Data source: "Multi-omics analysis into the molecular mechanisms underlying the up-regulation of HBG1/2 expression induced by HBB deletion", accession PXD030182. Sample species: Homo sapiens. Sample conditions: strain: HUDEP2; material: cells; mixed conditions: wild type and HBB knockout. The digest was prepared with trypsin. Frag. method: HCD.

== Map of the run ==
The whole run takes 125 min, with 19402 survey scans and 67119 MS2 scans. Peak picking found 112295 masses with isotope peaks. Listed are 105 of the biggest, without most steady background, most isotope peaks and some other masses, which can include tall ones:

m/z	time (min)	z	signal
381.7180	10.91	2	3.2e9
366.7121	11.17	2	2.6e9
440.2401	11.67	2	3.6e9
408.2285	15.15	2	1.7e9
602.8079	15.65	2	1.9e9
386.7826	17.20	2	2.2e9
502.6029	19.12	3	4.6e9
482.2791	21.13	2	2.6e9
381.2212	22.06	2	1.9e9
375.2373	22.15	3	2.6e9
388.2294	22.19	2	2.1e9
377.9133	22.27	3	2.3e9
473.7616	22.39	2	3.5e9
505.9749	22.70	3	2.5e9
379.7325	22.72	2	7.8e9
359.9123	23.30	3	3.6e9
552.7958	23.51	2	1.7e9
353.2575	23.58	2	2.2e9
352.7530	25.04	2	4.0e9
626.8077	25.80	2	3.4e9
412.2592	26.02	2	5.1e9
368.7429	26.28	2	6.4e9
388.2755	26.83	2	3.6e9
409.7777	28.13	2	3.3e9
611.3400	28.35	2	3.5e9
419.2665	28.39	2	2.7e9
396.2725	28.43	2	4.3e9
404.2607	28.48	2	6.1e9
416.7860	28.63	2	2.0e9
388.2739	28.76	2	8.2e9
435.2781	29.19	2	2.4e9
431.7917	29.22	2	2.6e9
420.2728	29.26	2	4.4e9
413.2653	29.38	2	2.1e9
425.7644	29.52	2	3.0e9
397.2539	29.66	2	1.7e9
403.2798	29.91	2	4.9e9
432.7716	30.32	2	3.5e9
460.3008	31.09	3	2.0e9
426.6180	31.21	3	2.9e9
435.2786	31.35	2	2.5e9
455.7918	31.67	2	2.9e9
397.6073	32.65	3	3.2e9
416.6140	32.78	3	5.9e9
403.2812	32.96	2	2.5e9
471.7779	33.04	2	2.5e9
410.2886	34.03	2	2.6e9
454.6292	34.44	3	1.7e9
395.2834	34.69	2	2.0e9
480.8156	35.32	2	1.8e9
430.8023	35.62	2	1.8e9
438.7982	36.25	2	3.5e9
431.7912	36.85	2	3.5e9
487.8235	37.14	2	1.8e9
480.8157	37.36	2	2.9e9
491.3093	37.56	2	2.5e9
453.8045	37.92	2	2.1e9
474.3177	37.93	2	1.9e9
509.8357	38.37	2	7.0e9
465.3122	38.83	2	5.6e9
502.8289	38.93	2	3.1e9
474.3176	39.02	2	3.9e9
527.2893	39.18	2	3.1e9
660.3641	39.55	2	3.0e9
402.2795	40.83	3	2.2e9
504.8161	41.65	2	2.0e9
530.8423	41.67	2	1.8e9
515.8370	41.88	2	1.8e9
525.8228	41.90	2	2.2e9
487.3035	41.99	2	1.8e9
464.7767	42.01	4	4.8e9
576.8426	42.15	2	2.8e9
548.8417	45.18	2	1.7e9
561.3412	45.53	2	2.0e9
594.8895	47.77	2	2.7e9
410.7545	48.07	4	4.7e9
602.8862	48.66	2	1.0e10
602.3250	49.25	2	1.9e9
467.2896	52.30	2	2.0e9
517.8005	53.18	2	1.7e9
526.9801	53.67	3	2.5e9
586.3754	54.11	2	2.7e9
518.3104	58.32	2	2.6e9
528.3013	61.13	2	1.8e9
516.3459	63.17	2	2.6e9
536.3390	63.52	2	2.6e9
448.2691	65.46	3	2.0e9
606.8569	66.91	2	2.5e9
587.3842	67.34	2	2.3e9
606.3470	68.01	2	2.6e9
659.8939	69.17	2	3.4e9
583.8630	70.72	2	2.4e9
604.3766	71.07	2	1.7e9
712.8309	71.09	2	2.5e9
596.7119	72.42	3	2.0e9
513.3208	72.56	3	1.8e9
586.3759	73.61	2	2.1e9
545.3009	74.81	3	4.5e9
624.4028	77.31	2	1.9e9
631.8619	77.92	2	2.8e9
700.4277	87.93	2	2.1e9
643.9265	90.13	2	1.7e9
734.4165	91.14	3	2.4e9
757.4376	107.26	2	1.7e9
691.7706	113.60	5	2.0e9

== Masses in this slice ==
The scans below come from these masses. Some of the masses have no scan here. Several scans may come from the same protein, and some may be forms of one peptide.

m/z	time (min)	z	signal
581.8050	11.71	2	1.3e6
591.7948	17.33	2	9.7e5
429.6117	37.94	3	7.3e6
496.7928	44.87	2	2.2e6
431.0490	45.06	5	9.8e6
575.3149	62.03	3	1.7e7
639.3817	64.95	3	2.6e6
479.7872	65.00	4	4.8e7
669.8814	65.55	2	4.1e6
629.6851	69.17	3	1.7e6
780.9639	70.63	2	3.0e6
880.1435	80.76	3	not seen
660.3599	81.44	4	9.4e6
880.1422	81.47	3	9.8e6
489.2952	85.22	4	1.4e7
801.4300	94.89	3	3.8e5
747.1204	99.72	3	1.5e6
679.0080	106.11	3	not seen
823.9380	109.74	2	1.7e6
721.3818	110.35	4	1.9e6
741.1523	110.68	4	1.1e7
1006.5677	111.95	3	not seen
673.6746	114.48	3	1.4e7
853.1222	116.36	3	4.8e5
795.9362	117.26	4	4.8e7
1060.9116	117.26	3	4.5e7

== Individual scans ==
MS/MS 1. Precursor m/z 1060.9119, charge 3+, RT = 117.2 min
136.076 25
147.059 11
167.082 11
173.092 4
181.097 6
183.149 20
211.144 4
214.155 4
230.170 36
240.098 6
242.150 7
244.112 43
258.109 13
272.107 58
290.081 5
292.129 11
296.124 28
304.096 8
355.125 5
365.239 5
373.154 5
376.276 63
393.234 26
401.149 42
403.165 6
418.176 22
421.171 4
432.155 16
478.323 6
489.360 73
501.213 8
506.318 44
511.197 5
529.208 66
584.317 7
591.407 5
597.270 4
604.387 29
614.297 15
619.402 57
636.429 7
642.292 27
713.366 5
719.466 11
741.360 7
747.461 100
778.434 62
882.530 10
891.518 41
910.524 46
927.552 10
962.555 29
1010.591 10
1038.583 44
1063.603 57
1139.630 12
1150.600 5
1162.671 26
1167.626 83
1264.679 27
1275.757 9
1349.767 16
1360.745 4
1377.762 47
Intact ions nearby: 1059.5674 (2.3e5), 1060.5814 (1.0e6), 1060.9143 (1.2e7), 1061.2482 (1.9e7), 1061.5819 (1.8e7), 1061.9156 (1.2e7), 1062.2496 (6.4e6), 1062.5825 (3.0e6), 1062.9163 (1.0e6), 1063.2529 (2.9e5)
What each peak is: 747.46 -> b(4); 1167.63 -> b(7); 489.36 -> y(2); 529.21 -> int. PC[+71.0371]EQ; 376.28 -> y(1); 778.43 -> y(4); 272.11 -> int. PC[+71.0371]; 1063.60 -> y(7); 619.40 -> b(3); 1377.76 -> b(9); 910.52 -> b(5); 1038.58 -> b(6); 506.32 -> b(2); 244.11 -> int. PC[+71.0371]-CO; 401.15 -> int. PC[+71.0371]E; 891.52 -> y(5); 230.17 -> tag ion; 604.39 -> y(3); 962.56 -> y(6); 1264.68 -> b(8); 642.29 -> int. PC[+71.0371]EQL; 393.23 -> b(1); 1162.67 -> y(8); 136.08 -> Imm-Y; 183.15 -> int. PI-CO; 432.16 -> int. C[+71.0371]EQ; 1349.77 -> a(9); 258.11 -> int. QE; 1139.63 -> a(7); 292.13 -> int. QY; 719.47 -> a(4); 882.53 -> a(5); 1010.59 -> a(6); 1275.76 -> y(9); 304.10 -> int. C[+71.0371]E; 741.36 -> int. PC[+71.0371]EQLV; 242.15 -> int. LQ; 478.32 -> a(2); 403.17 -> int. LC[+71.0371]D; 240.10 -> int. QE-H2O; 365.24 -> a(1); 290.08 -> int. C[+71.0371]D; 591.41 -> a(3); 1150.60 -> b(7)-NH3; 421.17 -> int. YQE; 214.16 -> int. LQ-CO; 1360.75 -> b(9)-NH3; 211.14 -> int. PI; 173.09 -> int. TA
Best match: [+229.1629]-YLLQYQEPIPC[+71.0371]EQLVTALC[+71.0371]DIK[+229.1629] (prob. 90%)

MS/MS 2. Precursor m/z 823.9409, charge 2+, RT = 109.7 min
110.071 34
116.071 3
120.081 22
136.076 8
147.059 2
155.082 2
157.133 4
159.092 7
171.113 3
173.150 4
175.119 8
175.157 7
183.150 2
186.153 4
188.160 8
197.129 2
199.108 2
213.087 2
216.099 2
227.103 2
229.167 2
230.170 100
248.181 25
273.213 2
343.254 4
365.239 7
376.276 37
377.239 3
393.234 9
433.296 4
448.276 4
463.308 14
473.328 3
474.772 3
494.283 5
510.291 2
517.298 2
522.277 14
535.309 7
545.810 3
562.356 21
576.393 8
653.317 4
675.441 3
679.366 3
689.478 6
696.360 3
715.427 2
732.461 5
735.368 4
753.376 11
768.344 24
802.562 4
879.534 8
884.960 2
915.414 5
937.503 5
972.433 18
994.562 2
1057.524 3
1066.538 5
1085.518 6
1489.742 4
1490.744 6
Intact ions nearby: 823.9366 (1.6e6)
What each peak is: 230.17 -> tag ion; 376.28 -> y(1); 768.34 -> b(4); 120.08 -> Imm-F; 562.36 -> y(2); 972.43 -> b(6); 522.28 -> b(2); 393.23 -> b(1); 879.53 -> y(5); 136.08 -> Imm-Y; 159.09 -> Imm-W; 365.24 -> a(1); 1085.52 -> b(7); 494.28 -> a(2); 915.41 -> b(5); 732.46 -> y(4); 653.32 -> b(3); 675.44 -> y(3); 1057.52 -> a(7); 994.56 -> y(6)
Best match: [TMT6plex]-YEMDFGIWK[TMT6plex] (prob. 99%)

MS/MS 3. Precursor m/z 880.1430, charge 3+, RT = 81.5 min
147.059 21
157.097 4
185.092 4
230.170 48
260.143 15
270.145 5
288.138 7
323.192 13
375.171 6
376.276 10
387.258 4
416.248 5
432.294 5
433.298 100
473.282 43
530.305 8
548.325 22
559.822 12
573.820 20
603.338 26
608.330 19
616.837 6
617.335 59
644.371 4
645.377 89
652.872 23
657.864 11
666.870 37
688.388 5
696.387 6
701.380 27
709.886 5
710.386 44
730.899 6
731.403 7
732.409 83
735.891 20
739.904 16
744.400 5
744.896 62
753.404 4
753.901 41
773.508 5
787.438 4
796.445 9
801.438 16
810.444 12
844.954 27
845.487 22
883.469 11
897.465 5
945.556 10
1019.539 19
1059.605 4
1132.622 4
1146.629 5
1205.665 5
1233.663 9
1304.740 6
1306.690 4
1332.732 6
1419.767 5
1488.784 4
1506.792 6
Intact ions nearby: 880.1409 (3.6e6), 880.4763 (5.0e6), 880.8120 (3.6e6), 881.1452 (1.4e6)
What each peak is: 433.30 -> y(2); 645.38 -> y(4); 732.41 -> y(5); 744.90 -> b(10)-H2O^2; 617.34 -> b(7)^2; 230.17 -> tag ion; 710.39 -> b(9)^2; 473.28 -> b(4)^2; 753.90 -> b(10)^2; 666.87 -> b(8)^2; 701.38 -> b(9)-H2O^2; 845.49 -> y(6); 548.33 -> y(3); 573.82 -> b(6)^2; 1019.54 -> y(7); 608.33 -> b(7)-H2O^2; 801.44 -> b(11)-H2O^2; 260.14 -> int. LC[+71.0371]-CO; 323.19 -> y(4)^2; 810.44 -> b(11)^2; 657.86 -> b(8)-H2O^2; 945.56 -> b(4); 376.28 -> y(1); 1233.66 -> b(7); 530.31 -> b(5)^2; 288.14 -> int. LC[+71.0371]; 375.17 -> int. SLC[+71.0371]; 1332.73 -> b(8); 1506.79 -> b(10); 1304.74 -> a(8); 773.51 -> b(2); 1419.77 -> b(9); 897.47 -> b(12)^2; 416.25 -> b(1); 1205.67 -> a(7); 1146.63 -> b(6); 1132.62 -> y(8); 157.10 -> int. SP-CO; 1488.78 -> b(10)-H2O; 1306.69 -> y(10); 1059.61 -> b(5); 185.09 -> int. SP; 387.26 -> b(2)^2
Best match: [+229.1629]-WK[+229.1629]GDNSSVSSLC[+71.0371]ISPDGK[+229.1629] (prob. 90%)

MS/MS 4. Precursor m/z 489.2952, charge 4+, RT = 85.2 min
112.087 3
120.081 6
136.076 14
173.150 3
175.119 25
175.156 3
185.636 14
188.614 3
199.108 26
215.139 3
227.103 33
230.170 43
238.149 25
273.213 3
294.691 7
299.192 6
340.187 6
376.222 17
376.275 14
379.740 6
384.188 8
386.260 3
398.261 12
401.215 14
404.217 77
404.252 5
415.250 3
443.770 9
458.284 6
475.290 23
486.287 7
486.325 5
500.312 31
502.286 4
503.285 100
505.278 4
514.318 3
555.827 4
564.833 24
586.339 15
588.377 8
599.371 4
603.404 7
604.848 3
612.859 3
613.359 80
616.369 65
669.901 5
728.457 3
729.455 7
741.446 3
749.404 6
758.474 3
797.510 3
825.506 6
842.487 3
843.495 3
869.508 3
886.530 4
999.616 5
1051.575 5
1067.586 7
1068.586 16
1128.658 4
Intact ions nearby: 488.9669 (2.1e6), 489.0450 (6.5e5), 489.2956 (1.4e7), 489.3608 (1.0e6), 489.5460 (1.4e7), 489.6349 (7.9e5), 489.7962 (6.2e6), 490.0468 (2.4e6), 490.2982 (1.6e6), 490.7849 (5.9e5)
What each peak is: 503.29 -> b(2); 613.36 -> y(8)^2; 404.22 -> b(1); 616.37 -> b(3); 230.17 -> tag ion; 227.10 -> int. PE; 500.31 -> y(6)^2; 199.11 -> int. PE-CO; 175.12 -> y(1); 564.83 -> y(7)^2; 475.29 -> a(2); 376.22 -> a(1); 401.22 -> y(3); 443.77 -> y(5)^2; 588.38 -> a(3); 384.19 -> y(3)-NH3; 729.46 -> b(4); 340.19 -> int. LPE; 825.51 -> int. PEIQK[+229.1629]; 379.74 -> y(4)^2; 669.90 -> y(9)^2; 486.33 -> int. QK[+229.1629]; 999.62 -> y(6); 1128.66 -> y(7); 886.53 -> y(5); 555.83 -> y(7)-H2O^2; 112.09 -> Imm-R-NH3; 604.85 -> y(8)-NH3^2; 758.47 -> y(4); 869.51 -> y(5)-NH3; 741.45 -> y(4)-NH3
Best match: [+229.1629]-C[+71.0371]VILPEIQK[+229.1629]PER (prob. 90%)

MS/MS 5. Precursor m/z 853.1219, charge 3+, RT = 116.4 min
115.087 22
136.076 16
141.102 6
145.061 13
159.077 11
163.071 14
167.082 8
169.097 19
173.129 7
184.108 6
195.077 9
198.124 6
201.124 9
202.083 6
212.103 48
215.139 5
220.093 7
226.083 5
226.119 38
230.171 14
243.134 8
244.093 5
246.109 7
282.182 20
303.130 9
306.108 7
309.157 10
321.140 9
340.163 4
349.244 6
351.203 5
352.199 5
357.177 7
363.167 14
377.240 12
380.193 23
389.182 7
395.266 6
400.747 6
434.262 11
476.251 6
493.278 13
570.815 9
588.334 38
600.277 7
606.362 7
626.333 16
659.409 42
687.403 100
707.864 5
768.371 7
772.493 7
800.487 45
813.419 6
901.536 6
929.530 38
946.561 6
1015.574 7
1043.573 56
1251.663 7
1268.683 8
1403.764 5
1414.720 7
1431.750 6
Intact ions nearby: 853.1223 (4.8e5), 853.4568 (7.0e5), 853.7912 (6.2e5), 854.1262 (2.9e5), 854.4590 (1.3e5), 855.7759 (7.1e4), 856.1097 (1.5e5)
What each peak is: 687.40 -> b(5); 1043.57 -> b(8); 212.10 -> int. NP; 800.49 -> b(6); 659.41 -> a(5); 588.33 -> b(4); 929.53 -> b(7); 226.12 -> int. PQ; 380.19 -> int. PNPA; 282.18 -> int. PAL; 169.10 -> int. PA; 136.08 -> Imm-Y; 163.07 -> y(2); 230.17 -> tag ion; 145.06 -> y(2)-H2O; 493.28 -> int. PNPAL; 377.24 -> b(1); 159.08 -> int. TG; 434.26 -> b(2); 309.16 -> int. PNP; 321.14 -> y(4); 201.12 -> int. LS; 303.13 -> y(4)-H2O; 1268.68 -> b(10); 243.13 -> int. IE; 246.11 -> int. TGS; 389.18 -> int. PQY; 600.28 -> int. PQYPN; 173.13 -> int. LS-CO; 1251.66 -> b(10)-NH3; 772.49 -> a(6); 1015.57 -> a(8); 220.09 -> y(3); 606.36 -> int. PNPALL; 1414.72 -> b(11)-NH3; 357.18 -> int. IEN; 184.11 -> int. NP-CO; 202.08 -> y(3)-H2O; 395.27 -> int. PALL; 349.24 -> a(1); 198.12 -> int. PQ-CO; 1431.75 -> b(11); 901.54 -> a(7); 141.10 -> int. PA-CO; 226.08 -> int. EN-H2O; 215.14 -> int. LT; 244.09 -> int. EN; 340.16 -> int. NPQ
Best match: [TMT6plex]-FGPGVIENPQYPNPALLSLTGSG (prob. 99%)

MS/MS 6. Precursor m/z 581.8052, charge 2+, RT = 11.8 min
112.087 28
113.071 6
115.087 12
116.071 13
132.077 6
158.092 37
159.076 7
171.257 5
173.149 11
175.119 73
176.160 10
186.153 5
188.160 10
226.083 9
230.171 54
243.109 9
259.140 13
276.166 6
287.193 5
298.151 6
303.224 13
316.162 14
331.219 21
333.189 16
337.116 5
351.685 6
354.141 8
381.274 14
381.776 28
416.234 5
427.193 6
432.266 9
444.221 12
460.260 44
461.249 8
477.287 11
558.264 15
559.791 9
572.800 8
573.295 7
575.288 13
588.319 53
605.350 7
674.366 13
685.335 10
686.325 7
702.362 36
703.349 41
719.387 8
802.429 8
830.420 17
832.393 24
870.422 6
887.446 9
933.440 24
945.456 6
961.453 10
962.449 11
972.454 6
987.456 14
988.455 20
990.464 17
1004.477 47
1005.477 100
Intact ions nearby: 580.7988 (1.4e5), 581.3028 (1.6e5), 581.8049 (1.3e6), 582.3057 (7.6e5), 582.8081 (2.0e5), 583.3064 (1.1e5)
What each peak is: 175.12 -> y(1); 230.17 -> tag ion; 588.32 -> b(3); 460.26 -> b(2); 703.35 -> y(6); 158.09 -> y(1)-NH3; 702.36 -> b(4); 112.09 -> Imm-R-NH3; 832.39 -> y(7); 331.22 -> b(1); 830.42 -> b(5); 333.19 -> y(3); 558.26 -> y(5)-NH3; 316.16 -> y(3)-NH3; 674.37 -> a(4); 575.29 -> y(5); 259.14 -> y(2)-NH3; 303.22 -> a(1); 444.22 -> y(4)-NH3; 685.34 -> b(4)-NH3; 432.27 -> a(2); 243.11 -> int. QN; 887.45 -> b(6); 461.25 -> y(4); 572.80 -> parent-H2O^2; 802.43 -> a(5); 686.33 -> y(6)-NH3; 159.08 -> int. GT; 573.30 -> parent-NH3^2; 870.42 -> b(6)-NH3; 276.17 -> y(2)
Best match: [TMT6plex]-TEQNQGTR (prob. 99%)

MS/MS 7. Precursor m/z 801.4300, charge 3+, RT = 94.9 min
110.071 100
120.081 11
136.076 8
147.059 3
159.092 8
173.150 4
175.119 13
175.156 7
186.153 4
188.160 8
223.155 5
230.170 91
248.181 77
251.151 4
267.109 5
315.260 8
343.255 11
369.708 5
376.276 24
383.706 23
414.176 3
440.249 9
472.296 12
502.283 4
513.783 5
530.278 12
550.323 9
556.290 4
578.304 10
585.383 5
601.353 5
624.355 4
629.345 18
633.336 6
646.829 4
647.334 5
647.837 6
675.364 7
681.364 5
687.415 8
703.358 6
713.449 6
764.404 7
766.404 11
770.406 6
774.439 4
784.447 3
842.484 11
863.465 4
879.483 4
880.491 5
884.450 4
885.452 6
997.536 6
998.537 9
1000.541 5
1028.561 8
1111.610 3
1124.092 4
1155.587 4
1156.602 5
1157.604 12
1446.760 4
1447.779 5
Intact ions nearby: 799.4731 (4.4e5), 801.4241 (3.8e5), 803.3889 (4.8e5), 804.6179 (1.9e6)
What each peak is: 110.07 -> Imm-H; 230.17 -> tag ion; 376.28 -> y(1); 383.71 -> b(5)^2; 629.35 -> b(4); 530.28 -> b(3); 766.40 -> b(5); 120.08 -> Imm-F; 578.30 -> b(8)^2; 440.25 -> b(6)^2; 550.32 -> y(2); 136.08 -> Imm-Y; 770.41 -> y(4); 997.54 -> y(6); 647.84 -> b(9)^2+2i; 601.35 -> a(4); 513.78 -> b(7)^2; 647.33 -> b(9)^2+i; 884.45 -> y(5); 502.28 -> a(3); 879.48 -> b(6); 646.83 -> b(9)^2; 414.18 -> int. FEH
Best match: [+229.1629]-DGQVHLFEHILNGYC[+71.0371]K[+229.1629] (prob. 90%)

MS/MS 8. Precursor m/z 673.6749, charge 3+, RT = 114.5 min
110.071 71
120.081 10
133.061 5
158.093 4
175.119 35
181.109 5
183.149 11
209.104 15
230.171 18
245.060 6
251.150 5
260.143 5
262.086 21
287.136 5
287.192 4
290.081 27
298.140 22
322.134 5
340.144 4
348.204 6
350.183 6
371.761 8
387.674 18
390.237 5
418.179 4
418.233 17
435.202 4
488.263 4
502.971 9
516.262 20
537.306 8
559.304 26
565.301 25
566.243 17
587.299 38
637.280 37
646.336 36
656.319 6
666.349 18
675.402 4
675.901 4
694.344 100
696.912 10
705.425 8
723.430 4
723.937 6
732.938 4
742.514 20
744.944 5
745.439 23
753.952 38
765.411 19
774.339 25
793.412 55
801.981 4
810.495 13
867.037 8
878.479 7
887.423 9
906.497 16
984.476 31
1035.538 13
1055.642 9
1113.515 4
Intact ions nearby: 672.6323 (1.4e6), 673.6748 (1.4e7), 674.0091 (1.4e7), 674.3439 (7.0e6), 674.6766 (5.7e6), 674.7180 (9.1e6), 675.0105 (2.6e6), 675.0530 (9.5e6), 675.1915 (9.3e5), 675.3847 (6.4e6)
What each peak is: 694.34 -> b(4); 110.07 -> Imm-H; 793.41 -> b(5); 637.28 -> y(5); 175.12 -> y(1); 984.48 -> y(8); 565.30 -> b(3); 774.34 -> y(6); 666.35 -> a(4); 230.17 -> tag ion; 387.67 -> y(6)^2; 418.23 -> b(2); 566.24 -> y(4); 906.50 -> b(6); 209.10 -> int. HA; 1035.54 -> b(7); 120.08 -> Imm-F; 887.42 -> y(7); 537.31 -> a(3); 348.20 -> int. PLH; 181.11 -> int. HA-CO; 390.24 -> a(2); 251.15 -> int. LH; 287.14 -> y(2)-NH3; 340.14 -> int. HAM; 435.20 -> y(3); 418.18 -> y(3)-NH3; 158.09 -> y(1)-NH3; 287.19 -> b(1); 1113.52 -> y(9)
Best match: [TMT6plex]-GMFEVLEPLHAMMER (prob. 99%)

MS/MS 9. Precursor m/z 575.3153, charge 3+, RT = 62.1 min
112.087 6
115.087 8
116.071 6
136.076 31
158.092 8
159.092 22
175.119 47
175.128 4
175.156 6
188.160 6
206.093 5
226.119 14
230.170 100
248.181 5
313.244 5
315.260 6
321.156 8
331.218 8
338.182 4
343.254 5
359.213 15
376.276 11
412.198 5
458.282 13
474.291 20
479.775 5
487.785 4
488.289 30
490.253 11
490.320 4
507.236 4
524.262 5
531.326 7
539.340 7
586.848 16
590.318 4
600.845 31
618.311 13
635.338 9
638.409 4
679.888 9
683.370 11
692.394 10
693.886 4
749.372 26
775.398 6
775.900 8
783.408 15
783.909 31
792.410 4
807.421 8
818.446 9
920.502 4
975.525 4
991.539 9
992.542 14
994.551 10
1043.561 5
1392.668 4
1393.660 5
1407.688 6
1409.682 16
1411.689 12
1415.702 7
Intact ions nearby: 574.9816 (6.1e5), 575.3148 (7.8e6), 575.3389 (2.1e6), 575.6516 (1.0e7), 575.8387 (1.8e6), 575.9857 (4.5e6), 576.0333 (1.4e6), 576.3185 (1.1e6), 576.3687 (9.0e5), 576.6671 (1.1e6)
What each peak is: 230.17 -> tag ion; 175.12 -> y(1); 136.08 -> Imm-Y; 600.85 -> b(6)^2; 488.29 -> b(4)^2; 749.37 -> y(5); 159.09 -> Imm-W; 359.21 -> b(1); 618.31 -> b(3); 683.37 -> y(8)^2; 490.25 -> b(2); 158.09 -> y(1)-NH3; 321.16 -> y(2)-NH3; 331.22 -> a(1); 112.09 -> Imm-R-NH3; 524.26 -> y(3); 412.20 -> int. PQW; 479.78 -> b(4)-NH3^2; 590.32 -> a(3); 507.24 -> y(3)-NH3; 693.89 -> b(7)^2; 338.18 -> y(2)
Best match: [TMT6plex]-EMQK[TMT6plex]PQWYR (prob. 99%)

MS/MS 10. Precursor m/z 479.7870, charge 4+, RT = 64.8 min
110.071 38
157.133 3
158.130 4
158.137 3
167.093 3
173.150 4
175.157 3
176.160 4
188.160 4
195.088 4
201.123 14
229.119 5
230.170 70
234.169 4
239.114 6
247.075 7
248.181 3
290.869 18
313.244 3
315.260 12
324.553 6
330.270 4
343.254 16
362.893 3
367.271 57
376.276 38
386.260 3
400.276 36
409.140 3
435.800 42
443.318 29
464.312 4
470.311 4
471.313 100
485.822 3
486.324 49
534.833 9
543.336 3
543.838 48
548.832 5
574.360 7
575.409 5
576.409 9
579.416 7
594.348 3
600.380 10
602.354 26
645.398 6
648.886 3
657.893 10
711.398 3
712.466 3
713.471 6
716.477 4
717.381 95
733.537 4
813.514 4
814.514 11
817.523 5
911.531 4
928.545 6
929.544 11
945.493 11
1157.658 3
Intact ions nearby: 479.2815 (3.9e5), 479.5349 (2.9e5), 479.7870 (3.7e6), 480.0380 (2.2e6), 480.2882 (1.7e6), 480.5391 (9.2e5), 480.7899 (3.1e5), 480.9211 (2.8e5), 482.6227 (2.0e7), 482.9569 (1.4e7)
What each peak is: 471.31 -> b(3); 717.38 -> b(5); 230.17 -> tag ion; 367.27 -> y(2)^2; 486.32 -> y(4)^2; 543.84 -> y(5)^2; 435.80 -> y(3)^2; 376.28 -> y(1); 110.07 -> Imm-H; 400.28 -> b(2); 443.32 -> a(3); 602.35 -> b(4); 290.87 -> y(3)^3; 343.25 -> b(1); 201.12 -> int. DI-CO; 315.26 -> a(1); 945.49 -> b(7); 657.89 -> y(7)^2; 600.38 -> y(6)^2; 534.83 -> y(5)-H2O^2; 247.08 -> int. MD; 574.36 -> a(4); 239.11 -> int. TH; 324.55 -> y(4)^3; 229.12 -> int. DI; 733.54 -> y(2); 711.40 -> int. DTHK[TMT6plex]; 648.89 -> y(7)-H2O^2; 362.89 -> y(5)^3
Best match: [TMT6plex]-LGAMDIDTHK[TMT6plex]K[TMT6plex] (prob. 99%)

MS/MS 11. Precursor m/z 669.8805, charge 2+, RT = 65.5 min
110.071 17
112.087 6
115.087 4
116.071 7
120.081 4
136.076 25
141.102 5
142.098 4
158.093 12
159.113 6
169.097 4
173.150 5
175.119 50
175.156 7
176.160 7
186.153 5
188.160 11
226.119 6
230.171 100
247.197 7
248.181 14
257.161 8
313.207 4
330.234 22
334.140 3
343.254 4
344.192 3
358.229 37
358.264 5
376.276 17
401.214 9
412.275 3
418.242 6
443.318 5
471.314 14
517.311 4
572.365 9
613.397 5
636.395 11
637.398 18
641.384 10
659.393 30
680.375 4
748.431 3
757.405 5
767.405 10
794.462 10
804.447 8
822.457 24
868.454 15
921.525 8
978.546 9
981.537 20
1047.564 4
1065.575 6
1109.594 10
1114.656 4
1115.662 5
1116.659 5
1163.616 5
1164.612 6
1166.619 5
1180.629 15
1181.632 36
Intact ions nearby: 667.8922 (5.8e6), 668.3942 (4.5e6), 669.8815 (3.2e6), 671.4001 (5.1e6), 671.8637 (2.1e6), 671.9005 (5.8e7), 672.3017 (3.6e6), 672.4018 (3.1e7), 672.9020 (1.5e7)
What each peak is: 230.17 -> tag ion; 175.12 -> y(1); 358.23 -> b(1); 659.39 -> b(4); 136.08 -> Imm-Y; 822.46 -> b(5); 330.23 -> a(1); 981.54 -> y(9); 868.45 -> y(8); 471.31 -> b(2); 158.09 -> y(1)-NH3; 641.38 -> b(4)-H2O; 767.41 -> y(7); 794.46 -> a(5); 401.21 -> y(4)-NH3; 978.55 -> b(7); 572.37 -> b(3); 921.53 -> b(6); 804.45 -> b(5)-H2O; 257.16 -> y(2)-NH3; 1065.58 -> b(8); 112.09 -> Imm-R-NH3; 418.24 -> y(4); 443.32 -> a(2); 680.38 -> y(6); 517.31 -> y(5); 1047.56 -> b(8)-H2O; 344.19 -> y(3)-NH3
Best match: [TMT6plex]-QLTSYVGSVR (prob. 99%)

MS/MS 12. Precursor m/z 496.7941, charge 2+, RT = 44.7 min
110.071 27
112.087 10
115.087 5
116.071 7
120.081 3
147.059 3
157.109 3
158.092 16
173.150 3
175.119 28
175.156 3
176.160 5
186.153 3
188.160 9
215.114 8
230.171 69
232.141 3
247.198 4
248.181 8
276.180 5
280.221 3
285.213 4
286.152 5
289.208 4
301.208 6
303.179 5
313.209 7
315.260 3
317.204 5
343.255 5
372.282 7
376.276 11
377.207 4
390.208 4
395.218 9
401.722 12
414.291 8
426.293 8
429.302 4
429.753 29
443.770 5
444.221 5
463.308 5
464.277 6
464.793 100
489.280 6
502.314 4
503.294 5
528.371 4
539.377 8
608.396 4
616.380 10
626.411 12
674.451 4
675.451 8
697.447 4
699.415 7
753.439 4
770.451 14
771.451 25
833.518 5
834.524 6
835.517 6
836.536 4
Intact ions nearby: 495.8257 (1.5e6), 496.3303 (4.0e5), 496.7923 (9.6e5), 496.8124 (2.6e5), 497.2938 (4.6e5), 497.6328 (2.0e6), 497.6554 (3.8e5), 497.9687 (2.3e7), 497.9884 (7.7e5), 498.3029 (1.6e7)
What each peak is: 464.79 -> parent-CH4SO^2; 230.17 -> tag ion; 175.12 -> y(1); 158.09 -> y(1)-NH3; 626.41 -> b(4)-CH4SO; 616.38 -> y(6); 112.09 -> Imm-R-NH3; 215.11 -> y(2)-NH3; 539.38 -> b(3)-CH4SO; 426.29 -> b(2)-CH4SO; 503.29 -> y(5); 303.18 -> y(3); 286.15 -> y(3)-NH3; 697.45 -> b(5)-CH4SO; 390.21 -> y(4); 377.21 -> b(1); 232.14 -> y(2); 157.11 -> y(1)-H2O
Best match: [TMT6plex]-M[Oxidation]LLSAGR (prob. 90%)

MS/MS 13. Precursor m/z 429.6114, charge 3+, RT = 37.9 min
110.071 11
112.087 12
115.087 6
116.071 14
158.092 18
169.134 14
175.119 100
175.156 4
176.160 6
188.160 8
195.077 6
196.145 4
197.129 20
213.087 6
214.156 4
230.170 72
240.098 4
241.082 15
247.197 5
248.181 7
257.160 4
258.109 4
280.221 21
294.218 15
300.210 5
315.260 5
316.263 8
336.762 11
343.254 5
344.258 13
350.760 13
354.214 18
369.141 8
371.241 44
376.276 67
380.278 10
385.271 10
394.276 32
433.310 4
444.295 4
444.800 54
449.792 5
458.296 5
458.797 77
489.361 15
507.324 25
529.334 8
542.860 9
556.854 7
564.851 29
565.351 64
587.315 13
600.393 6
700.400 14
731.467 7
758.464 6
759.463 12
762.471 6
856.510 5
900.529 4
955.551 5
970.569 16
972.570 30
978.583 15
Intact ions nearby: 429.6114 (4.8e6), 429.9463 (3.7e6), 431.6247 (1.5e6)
What each peak is: 175.12 -> y(1); 458.80 -> b(4)^2; 230.17 -> tag ion; 371.24 -> y(3); 394.28 -> b(3)^2; 507.32 -> b(5)^2; 354.21 -> y(3)-NH3; 158.09 -> y(1)-NH3; 294.22 -> b(1)^2; 700.40 -> y(6); 587.32 -> y(5); 350.76 -> b(2)^2; 112.09 -> Imm-R-NH3; 385.27 -> b(3)-H2O^2; 556.85 -> b(6)^2; 449.79 -> b(4)-H2O^2; 257.16 -> y(2)-NH3
Best match: [TMT6plex]-K[TMT6plex]LSEPVR (prob. 99%)

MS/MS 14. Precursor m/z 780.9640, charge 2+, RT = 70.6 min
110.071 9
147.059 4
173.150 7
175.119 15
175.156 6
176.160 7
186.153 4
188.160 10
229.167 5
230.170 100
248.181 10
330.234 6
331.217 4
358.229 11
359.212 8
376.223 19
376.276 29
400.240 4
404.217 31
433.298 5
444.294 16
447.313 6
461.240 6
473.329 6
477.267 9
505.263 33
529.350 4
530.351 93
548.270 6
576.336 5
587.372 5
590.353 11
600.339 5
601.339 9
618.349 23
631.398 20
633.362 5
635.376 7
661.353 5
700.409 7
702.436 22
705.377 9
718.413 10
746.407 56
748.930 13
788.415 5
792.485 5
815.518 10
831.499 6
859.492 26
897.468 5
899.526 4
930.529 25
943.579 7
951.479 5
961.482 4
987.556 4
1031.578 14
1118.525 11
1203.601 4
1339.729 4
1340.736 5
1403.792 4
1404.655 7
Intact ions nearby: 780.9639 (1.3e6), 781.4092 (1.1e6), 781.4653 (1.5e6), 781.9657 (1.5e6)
What each peak is: 230.17 -> tag ion; 530.35 -> y(3); 746.41 -> b(4); 505.26 -> b(2); 404.22 -> b(1); 376.28 -> y(1); 859.49 -> b(5); 930.53 -> b(6); 618.35 -> b(3); 702.44 -> y(5); 631.40 -> y(4); 376.22 -> a(1); 1031.58 -> b(7); 590.35 -> a(3); 815.52 -> y(6); 718.41 -> a(4); 477.27 -> a(2); 943.58 -> y(7); 831.50 -> a(5); 433.30 -> y(2); 600.34 -> b(3)-H2O
Best match: [+229.1629]-C[+71.0371]TIQIATPGK[+229.1629] (prob. 90%)

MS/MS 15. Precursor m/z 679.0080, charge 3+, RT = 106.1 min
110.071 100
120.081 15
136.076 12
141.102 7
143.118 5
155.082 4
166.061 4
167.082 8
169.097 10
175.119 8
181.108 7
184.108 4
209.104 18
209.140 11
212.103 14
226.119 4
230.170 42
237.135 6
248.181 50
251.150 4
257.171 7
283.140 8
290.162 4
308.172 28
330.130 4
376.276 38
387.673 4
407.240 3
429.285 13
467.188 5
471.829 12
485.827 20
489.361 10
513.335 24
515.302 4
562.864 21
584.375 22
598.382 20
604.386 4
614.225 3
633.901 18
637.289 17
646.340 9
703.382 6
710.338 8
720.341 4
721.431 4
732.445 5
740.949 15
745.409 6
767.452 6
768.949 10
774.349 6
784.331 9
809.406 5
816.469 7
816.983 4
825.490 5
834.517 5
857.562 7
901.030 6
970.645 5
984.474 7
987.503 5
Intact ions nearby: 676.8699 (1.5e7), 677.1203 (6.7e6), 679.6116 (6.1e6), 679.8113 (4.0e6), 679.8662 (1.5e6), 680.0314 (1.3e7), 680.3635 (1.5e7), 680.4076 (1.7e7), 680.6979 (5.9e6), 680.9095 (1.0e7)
Compared with scan 8, this peptide measures about 16.00 Da heavier. Shared peaks include scan 8's y(1), y(6)^2 and y(8). Shifted by that mass: scan 8's b(4) to 710.34, b(5) to 809.41.
What each peak is: 110.07 -> Imm-H; 230.17 -> tag ion; 120.08 -> Imm-F; 646.34 -> b(4)-CH4SO; 175.12 -> y(1); 710.34 -> b(4); 984.47 -> y(8); 745.41 -> b(5)-CH4SO; 809.41 -> b(5); 387.67 -> y(6)^2
Best match: [TMT6plex]-GM[Oxidation]FEVLEPLHAMMER (prob. 90%)

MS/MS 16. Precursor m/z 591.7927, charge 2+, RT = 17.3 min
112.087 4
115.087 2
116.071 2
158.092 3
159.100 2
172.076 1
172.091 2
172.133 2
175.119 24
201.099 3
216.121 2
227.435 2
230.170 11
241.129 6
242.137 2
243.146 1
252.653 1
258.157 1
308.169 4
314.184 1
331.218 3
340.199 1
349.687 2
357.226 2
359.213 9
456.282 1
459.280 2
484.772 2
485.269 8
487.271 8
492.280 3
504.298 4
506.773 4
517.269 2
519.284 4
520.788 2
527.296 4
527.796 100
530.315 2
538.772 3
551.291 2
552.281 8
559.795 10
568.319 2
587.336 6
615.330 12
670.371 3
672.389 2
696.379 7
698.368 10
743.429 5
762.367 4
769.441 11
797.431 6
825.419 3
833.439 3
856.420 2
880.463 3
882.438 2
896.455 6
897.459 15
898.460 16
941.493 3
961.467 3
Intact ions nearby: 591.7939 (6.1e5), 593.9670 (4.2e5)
What each peak is: 175.12 -> y(1); 615.33 -> b(3); 230.17 -> tag ion; 698.37 -> b(4)-CH4SO; 559.80 -> parent-CH4SO^2; 359.21 -> b(1); 487.27 -> b(2); 587.34 -> a(3); 797.43 -> b(5)-CH4SO; 112.09 -> Imm-R-NH3; 762.37 -> b(4); 331.22 -> a(1); 158.09 -> y(1)-NH3; 357.23 -> y(3)-CH4SO; 459.28 -> a(2); 258.16 -> y(2)-CH4SO
Best match: [TMT6plex]-EQQM[Oxidation]VM[Oxidation]R (prob. 55%); alternatively other (prob. 45%)

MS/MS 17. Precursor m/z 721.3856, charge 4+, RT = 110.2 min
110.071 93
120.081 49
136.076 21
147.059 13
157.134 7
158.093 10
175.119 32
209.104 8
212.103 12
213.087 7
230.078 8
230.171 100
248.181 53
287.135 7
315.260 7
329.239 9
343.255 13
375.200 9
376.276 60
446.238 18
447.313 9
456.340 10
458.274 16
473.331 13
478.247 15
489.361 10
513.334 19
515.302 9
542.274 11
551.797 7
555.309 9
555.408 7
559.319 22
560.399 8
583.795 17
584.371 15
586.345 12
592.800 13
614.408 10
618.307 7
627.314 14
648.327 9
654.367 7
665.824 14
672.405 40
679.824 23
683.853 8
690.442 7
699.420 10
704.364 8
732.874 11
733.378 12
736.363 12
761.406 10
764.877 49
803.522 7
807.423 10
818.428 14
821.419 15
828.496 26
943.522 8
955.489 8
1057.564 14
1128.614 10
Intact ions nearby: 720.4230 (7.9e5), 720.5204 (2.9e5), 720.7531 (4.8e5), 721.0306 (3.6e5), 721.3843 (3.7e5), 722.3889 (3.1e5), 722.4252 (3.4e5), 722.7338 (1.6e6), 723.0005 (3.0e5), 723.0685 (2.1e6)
What each peak is: 230.17 -> tag ion; 110.07 -> Imm-H; 764.88 -> b(13)^2; 672.41 -> y(6); 175.12 -> y(1); 828.50 -> y(8); 679.82 -> b(11)^2; 559.32 -> y(5); 446.24 -> y(4); 583.80 -> b(10)-H2O^2; 821.42 -> b(14)^2; 478.25 -> b(7)^2; 1057.56 -> y(10); 818.43 -> b(6); 592.80 -> b(10)^2; 736.36 -> b(12)^2; 542.27 -> b(9)^2; 761.41 -> b(5); 158.09 -> y(1)-NH3; 648.33 -> b(4); 375.20 -> y(3); 955.49 -> b(7); 943.52 -> y(9); 209.10 -> int. HA; 230.08 -> int. ND; 287.14 -> y(2)-NH3
Best match: [+229.1629]-AM[+15.9949]EAIGHAGTC[+71.0371]LGILANDGVLLAAER (prob. 90%)

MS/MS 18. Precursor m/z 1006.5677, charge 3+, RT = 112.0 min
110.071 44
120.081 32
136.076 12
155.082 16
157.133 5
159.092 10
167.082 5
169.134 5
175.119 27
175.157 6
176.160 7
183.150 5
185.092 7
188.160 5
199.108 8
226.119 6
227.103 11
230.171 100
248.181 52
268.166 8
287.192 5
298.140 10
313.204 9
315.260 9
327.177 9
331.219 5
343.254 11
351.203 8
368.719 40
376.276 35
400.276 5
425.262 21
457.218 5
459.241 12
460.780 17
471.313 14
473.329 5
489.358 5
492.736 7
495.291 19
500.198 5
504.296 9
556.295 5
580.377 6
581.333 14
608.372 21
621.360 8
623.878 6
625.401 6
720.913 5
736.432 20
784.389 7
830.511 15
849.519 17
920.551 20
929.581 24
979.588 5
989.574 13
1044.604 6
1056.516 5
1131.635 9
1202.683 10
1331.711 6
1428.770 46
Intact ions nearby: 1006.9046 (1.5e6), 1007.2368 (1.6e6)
What each peak is: 230.17 -> tag ion; 1428.77 -> y(14); 110.07 -> Imm-H; 368.72 -> b(5)^2; 175.12 -> y(1); 929.58 -> y(9); 608.37 -> b(4); 425.26 -> b(6)^2; 920.55 -> b(7); 736.43 -> b(5); 495.29 -> b(8)-H2O^2; 849.52 -> b(6); 460.78 -> b(7)^2; 155.08 -> int. PG; 830.51 -> y(8); 471.31 -> b(3); 581.33 -> b(10)^2; 989.57 -> b(8)-H2O; 227.10 -> int. PE; 298.14 -> int. PEA; 1202.68 -> y(12); 504.30 -> b(8)^2; 1131.64 -> y(11); 268.17 -> int. PGL; 199.11 -> int. PE-CO; 185.09 -> int. SP; 1044.60 -> y(10); 580.38 -> a(4); 1331.71 -> y(13); 400.28 -> b(2); 167.08 -> int. SP-H2O; 500.20 -> int. PEASD; 287.19 -> b(1)
Best match: [TMT6plex]-GLAHQLASPGLTTLPEASDVGSITLALR (prob. 99%)

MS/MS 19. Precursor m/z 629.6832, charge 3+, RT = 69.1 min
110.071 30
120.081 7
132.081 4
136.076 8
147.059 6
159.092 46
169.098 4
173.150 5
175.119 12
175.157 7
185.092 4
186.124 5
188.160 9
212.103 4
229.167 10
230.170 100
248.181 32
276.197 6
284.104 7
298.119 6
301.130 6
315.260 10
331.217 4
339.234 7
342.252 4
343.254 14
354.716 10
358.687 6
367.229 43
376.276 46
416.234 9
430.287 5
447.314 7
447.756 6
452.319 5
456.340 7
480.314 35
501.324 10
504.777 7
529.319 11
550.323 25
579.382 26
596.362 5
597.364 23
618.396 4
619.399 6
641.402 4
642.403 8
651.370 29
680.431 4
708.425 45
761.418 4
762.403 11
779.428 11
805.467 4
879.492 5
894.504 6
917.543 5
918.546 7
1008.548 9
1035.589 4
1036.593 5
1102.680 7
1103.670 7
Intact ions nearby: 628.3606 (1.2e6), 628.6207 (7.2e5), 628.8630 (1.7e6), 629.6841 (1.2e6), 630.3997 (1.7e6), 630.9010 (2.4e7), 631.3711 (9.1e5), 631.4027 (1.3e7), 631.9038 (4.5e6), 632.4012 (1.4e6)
What each peak is: 230.17 -> tag ion; 159.09 -> Imm-W; 376.28 -> y(1); 708.43 -> b(4); 367.23 -> b(1); 480.31 -> b(2); 110.07 -> Imm-H; 651.37 -> y(3); 579.38 -> b(3); 550.32 -> y(2); 762.40 -> y(4)-NH3; 779.43 -> y(4); 354.72 -> b(4)^2; 1008.55 -> b(6); 504.78 -> b(6)^2; 339.23 -> a(1); 894.50 -> b(5); 447.76 -> b(5)^2; 301.13 -> int. WN; 452.32 -> a(2); 680.43 -> a(4); 761.42 -> y(4)-H2O
Best match: [+229.1629]-HIVEWNVQTC[+71.0371]K[+229.1629] picked at isotope +1 (prob. 90%)

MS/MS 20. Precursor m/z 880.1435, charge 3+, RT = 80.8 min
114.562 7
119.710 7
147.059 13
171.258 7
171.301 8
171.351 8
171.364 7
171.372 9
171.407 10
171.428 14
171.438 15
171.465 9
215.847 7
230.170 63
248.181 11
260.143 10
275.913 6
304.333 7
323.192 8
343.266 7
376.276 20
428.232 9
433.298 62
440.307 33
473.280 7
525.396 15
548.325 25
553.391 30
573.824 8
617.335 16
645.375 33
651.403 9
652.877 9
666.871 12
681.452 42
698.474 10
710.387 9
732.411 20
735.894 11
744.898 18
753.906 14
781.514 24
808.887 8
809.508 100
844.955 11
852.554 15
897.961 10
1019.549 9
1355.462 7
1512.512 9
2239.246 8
Same precursor as scan 3. Shared peaks include that scan's b(10)^2, y(1), y(2), y(3), y(4), y(4)^2, y(5) and y(7).
What each peak is: 230.17 -> tag ion; 433.30 -> y(2); 645.38 -> y(4); 548.33 -> y(3); 732.41 -> y(5); 376.28 -> y(1); 744.90 -> b(10)-H2O^2; 617.34 -> b(7)^2; 753.91 -> b(10)^2; 666.87 -> b(8)^2; 710.39 -> b(9)^2; 1019.55 -> y(7); 323.19 -> y(4)^2; 573.82 -> b(6)^2; 473.28 -> b(4)^2
Best match: [+229.1629]-WK[+229.1629]GDNSSVSSLC[+71.0371]ISPDGK[+229.1629] (prob. 90%)

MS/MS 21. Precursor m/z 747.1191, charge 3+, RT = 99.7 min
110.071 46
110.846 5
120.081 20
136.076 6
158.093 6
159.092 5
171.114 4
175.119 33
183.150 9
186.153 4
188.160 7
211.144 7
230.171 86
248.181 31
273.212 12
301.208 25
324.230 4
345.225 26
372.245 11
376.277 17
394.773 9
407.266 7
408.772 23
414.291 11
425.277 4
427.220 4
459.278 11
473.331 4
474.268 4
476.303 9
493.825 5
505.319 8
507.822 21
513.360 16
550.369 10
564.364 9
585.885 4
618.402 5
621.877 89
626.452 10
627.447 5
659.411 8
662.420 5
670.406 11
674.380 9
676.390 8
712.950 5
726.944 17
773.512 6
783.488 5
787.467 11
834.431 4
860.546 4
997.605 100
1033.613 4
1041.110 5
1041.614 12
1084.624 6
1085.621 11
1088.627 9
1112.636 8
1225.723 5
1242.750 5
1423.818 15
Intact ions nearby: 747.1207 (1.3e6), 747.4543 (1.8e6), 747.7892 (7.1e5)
What each peak is: 997.61 -> y(9); 621.88 -> b(8)^2; 230.17 -> tag ion; 175.12 -> y(1); 345.23 -> y(3); 301.21 -> b(1); 408.77 -> b(4)^2; 507.82 -> b(6)^2; 726.94 -> b(10)^2; 1423.82 -> y(13); 273.21 -> a(1); 787.47 -> y(7); 459.28 -> b(3); 670.41 -> b(9)^2; 372.25 -> b(2); 183.15 -> int. PI-CO; 674.38 -> y(6); 564.36 -> b(7)^2; 1112.64 -> y(10); 211.14 -> int. PI; 158.09 -> y(1)-NH3; 783.49 -> b(11)^2; 1242.75 -> b(8); 1225.72 -> y(11); 171.11 -> int. GL; 324.23 -> int. PII; 425.28 -> int. PIIT; 427.22 -> int. PTLD; 474.27 -> y(4)
Best match: [TMT6plex]-AASK[TMT6plex]PTLDPIITVEGLR (prob. 99%)

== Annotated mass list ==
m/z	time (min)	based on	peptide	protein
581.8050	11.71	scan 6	[TMT6plex]-TEQNQGTR	MTOR
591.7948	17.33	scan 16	[TMT6plex]-EQQM[Oxidation]VM[Oxidation]R (uncertain)	SEC61A1 (or a close relative), if the peptide is right
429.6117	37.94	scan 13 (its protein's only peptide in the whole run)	[TMT6plex]-K[TMT6plex]LSEPVR	GSTCD (rests on one peptide)
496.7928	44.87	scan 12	[TMT6plex]-M[Oxidation]LLSAGR	WDR43
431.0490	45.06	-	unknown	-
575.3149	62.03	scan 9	[TMT6plex]-EMQK[TMT6plex]PQWYR	MTOR
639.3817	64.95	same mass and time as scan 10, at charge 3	[TMT6plex]-LGAMDIDTHK[TMT6plex]K[TMT6plex]	WDR43
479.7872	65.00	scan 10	[TMT6plex]-LGAMDIDTHK[TMT6plex]K[TMT6plex]	WDR43
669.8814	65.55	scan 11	[TMT6plex]-QLTSYVGSVR	NUP107
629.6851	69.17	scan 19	[+229.1629]-HIVEWNVQTC[+71.0371]K[+229.1629] picked at isotope +1	WDR43
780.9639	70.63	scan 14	[+229.1629]-C[+71.0371]TIQIATPGK[+229.1629]	WDR43
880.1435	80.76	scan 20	[+229.1629]-WK[+229.1629]GDNSSVSSLC[+71.0371]ISPDGK[+229.1629]	WDR43
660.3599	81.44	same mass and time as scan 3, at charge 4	[+229.1629]-WK[+229.1629]GDNSSVSSLC[+71.0371]ISPDGK[+229.1629]	WDR43
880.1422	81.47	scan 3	[+229.1629]-WK[+229.1629]GDNSSVSSLC[+71.0371]ISPDGK[+229.1629]	WDR43
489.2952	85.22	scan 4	[+229.1629]-C[+71.0371]VILPEIQK[+229.1629]PER	SEC61A1
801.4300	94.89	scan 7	[+229.1629]-DGQVHLFEHILNGYC[+71.0371]K[+229.1629]	WDR43
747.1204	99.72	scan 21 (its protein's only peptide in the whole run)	[TMT6plex]-AASK[TMT6plex]PTLDPIITVEGLR	KAT14 (rests on one peptide)
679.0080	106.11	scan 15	[TMT6plex]-GM[Oxidation]FEVLEPLHAMMER	MTOR
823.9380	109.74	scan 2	[TMT6plex]-YEMDFGIWK[TMT6plex]	NUP107
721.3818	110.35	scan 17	[+229.1629]-AM[+15.9949]EAIGHAGTC[+71.0371]LGILANDGVLLAAER	PSMA4
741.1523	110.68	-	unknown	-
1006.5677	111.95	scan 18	[TMT6plex]-GLAHQLASPGLTTLPEASDVGSITLALR	MTOR
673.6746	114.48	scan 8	[TMT6plex]-GMFEVLEPLHAMMER	MTOR
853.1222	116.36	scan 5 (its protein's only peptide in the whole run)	[TMT6plex]-FGPGVIENPQYPNPALLSLTGSG	FKRP (rests on one peptide)
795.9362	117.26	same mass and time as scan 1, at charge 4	[+229.1629]-YLLQYQEPIPC[+71.0371]EQLVTALC[+71.0371]DIK[+229.1629]	PSMA4
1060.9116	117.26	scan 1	[+229.1629]-YLLQYQEPIPC[+71.0371]EQLVTALC[+71.0371]DIK[+229.1629]	PSMA4

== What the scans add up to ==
- Scans 1 and 17: 2 peptides of Proteasome subunit alpha type-4 (PSMA4, P25789). These scans cover residues 24-49 and 97-118 of its 261 residues.
- Scans 2 and 11: 2 peptides of Nuclear pore complex protein Nup107 (NUP107, P57740). These scans cover residues 308-317 and 795-803 of its 925 residues.
- Scans 3, 7, 10, 12, 14, 19 and 20: 6 peptides of WD repeat-containing protein 43 (WDR43, Q15061). These scans cover residues 149-159, 164-188, 293-308, 315-324 and 442-452 of its 677 residues.
- Scans 6, 8, 9, 15 and 18: 4 peptides of Serine/threonine-protein kinase mTOR (MTOR, P42345). These scans cover residues 227-235, 560-587, 874-881 and 2046-2060 of its 2549 residues.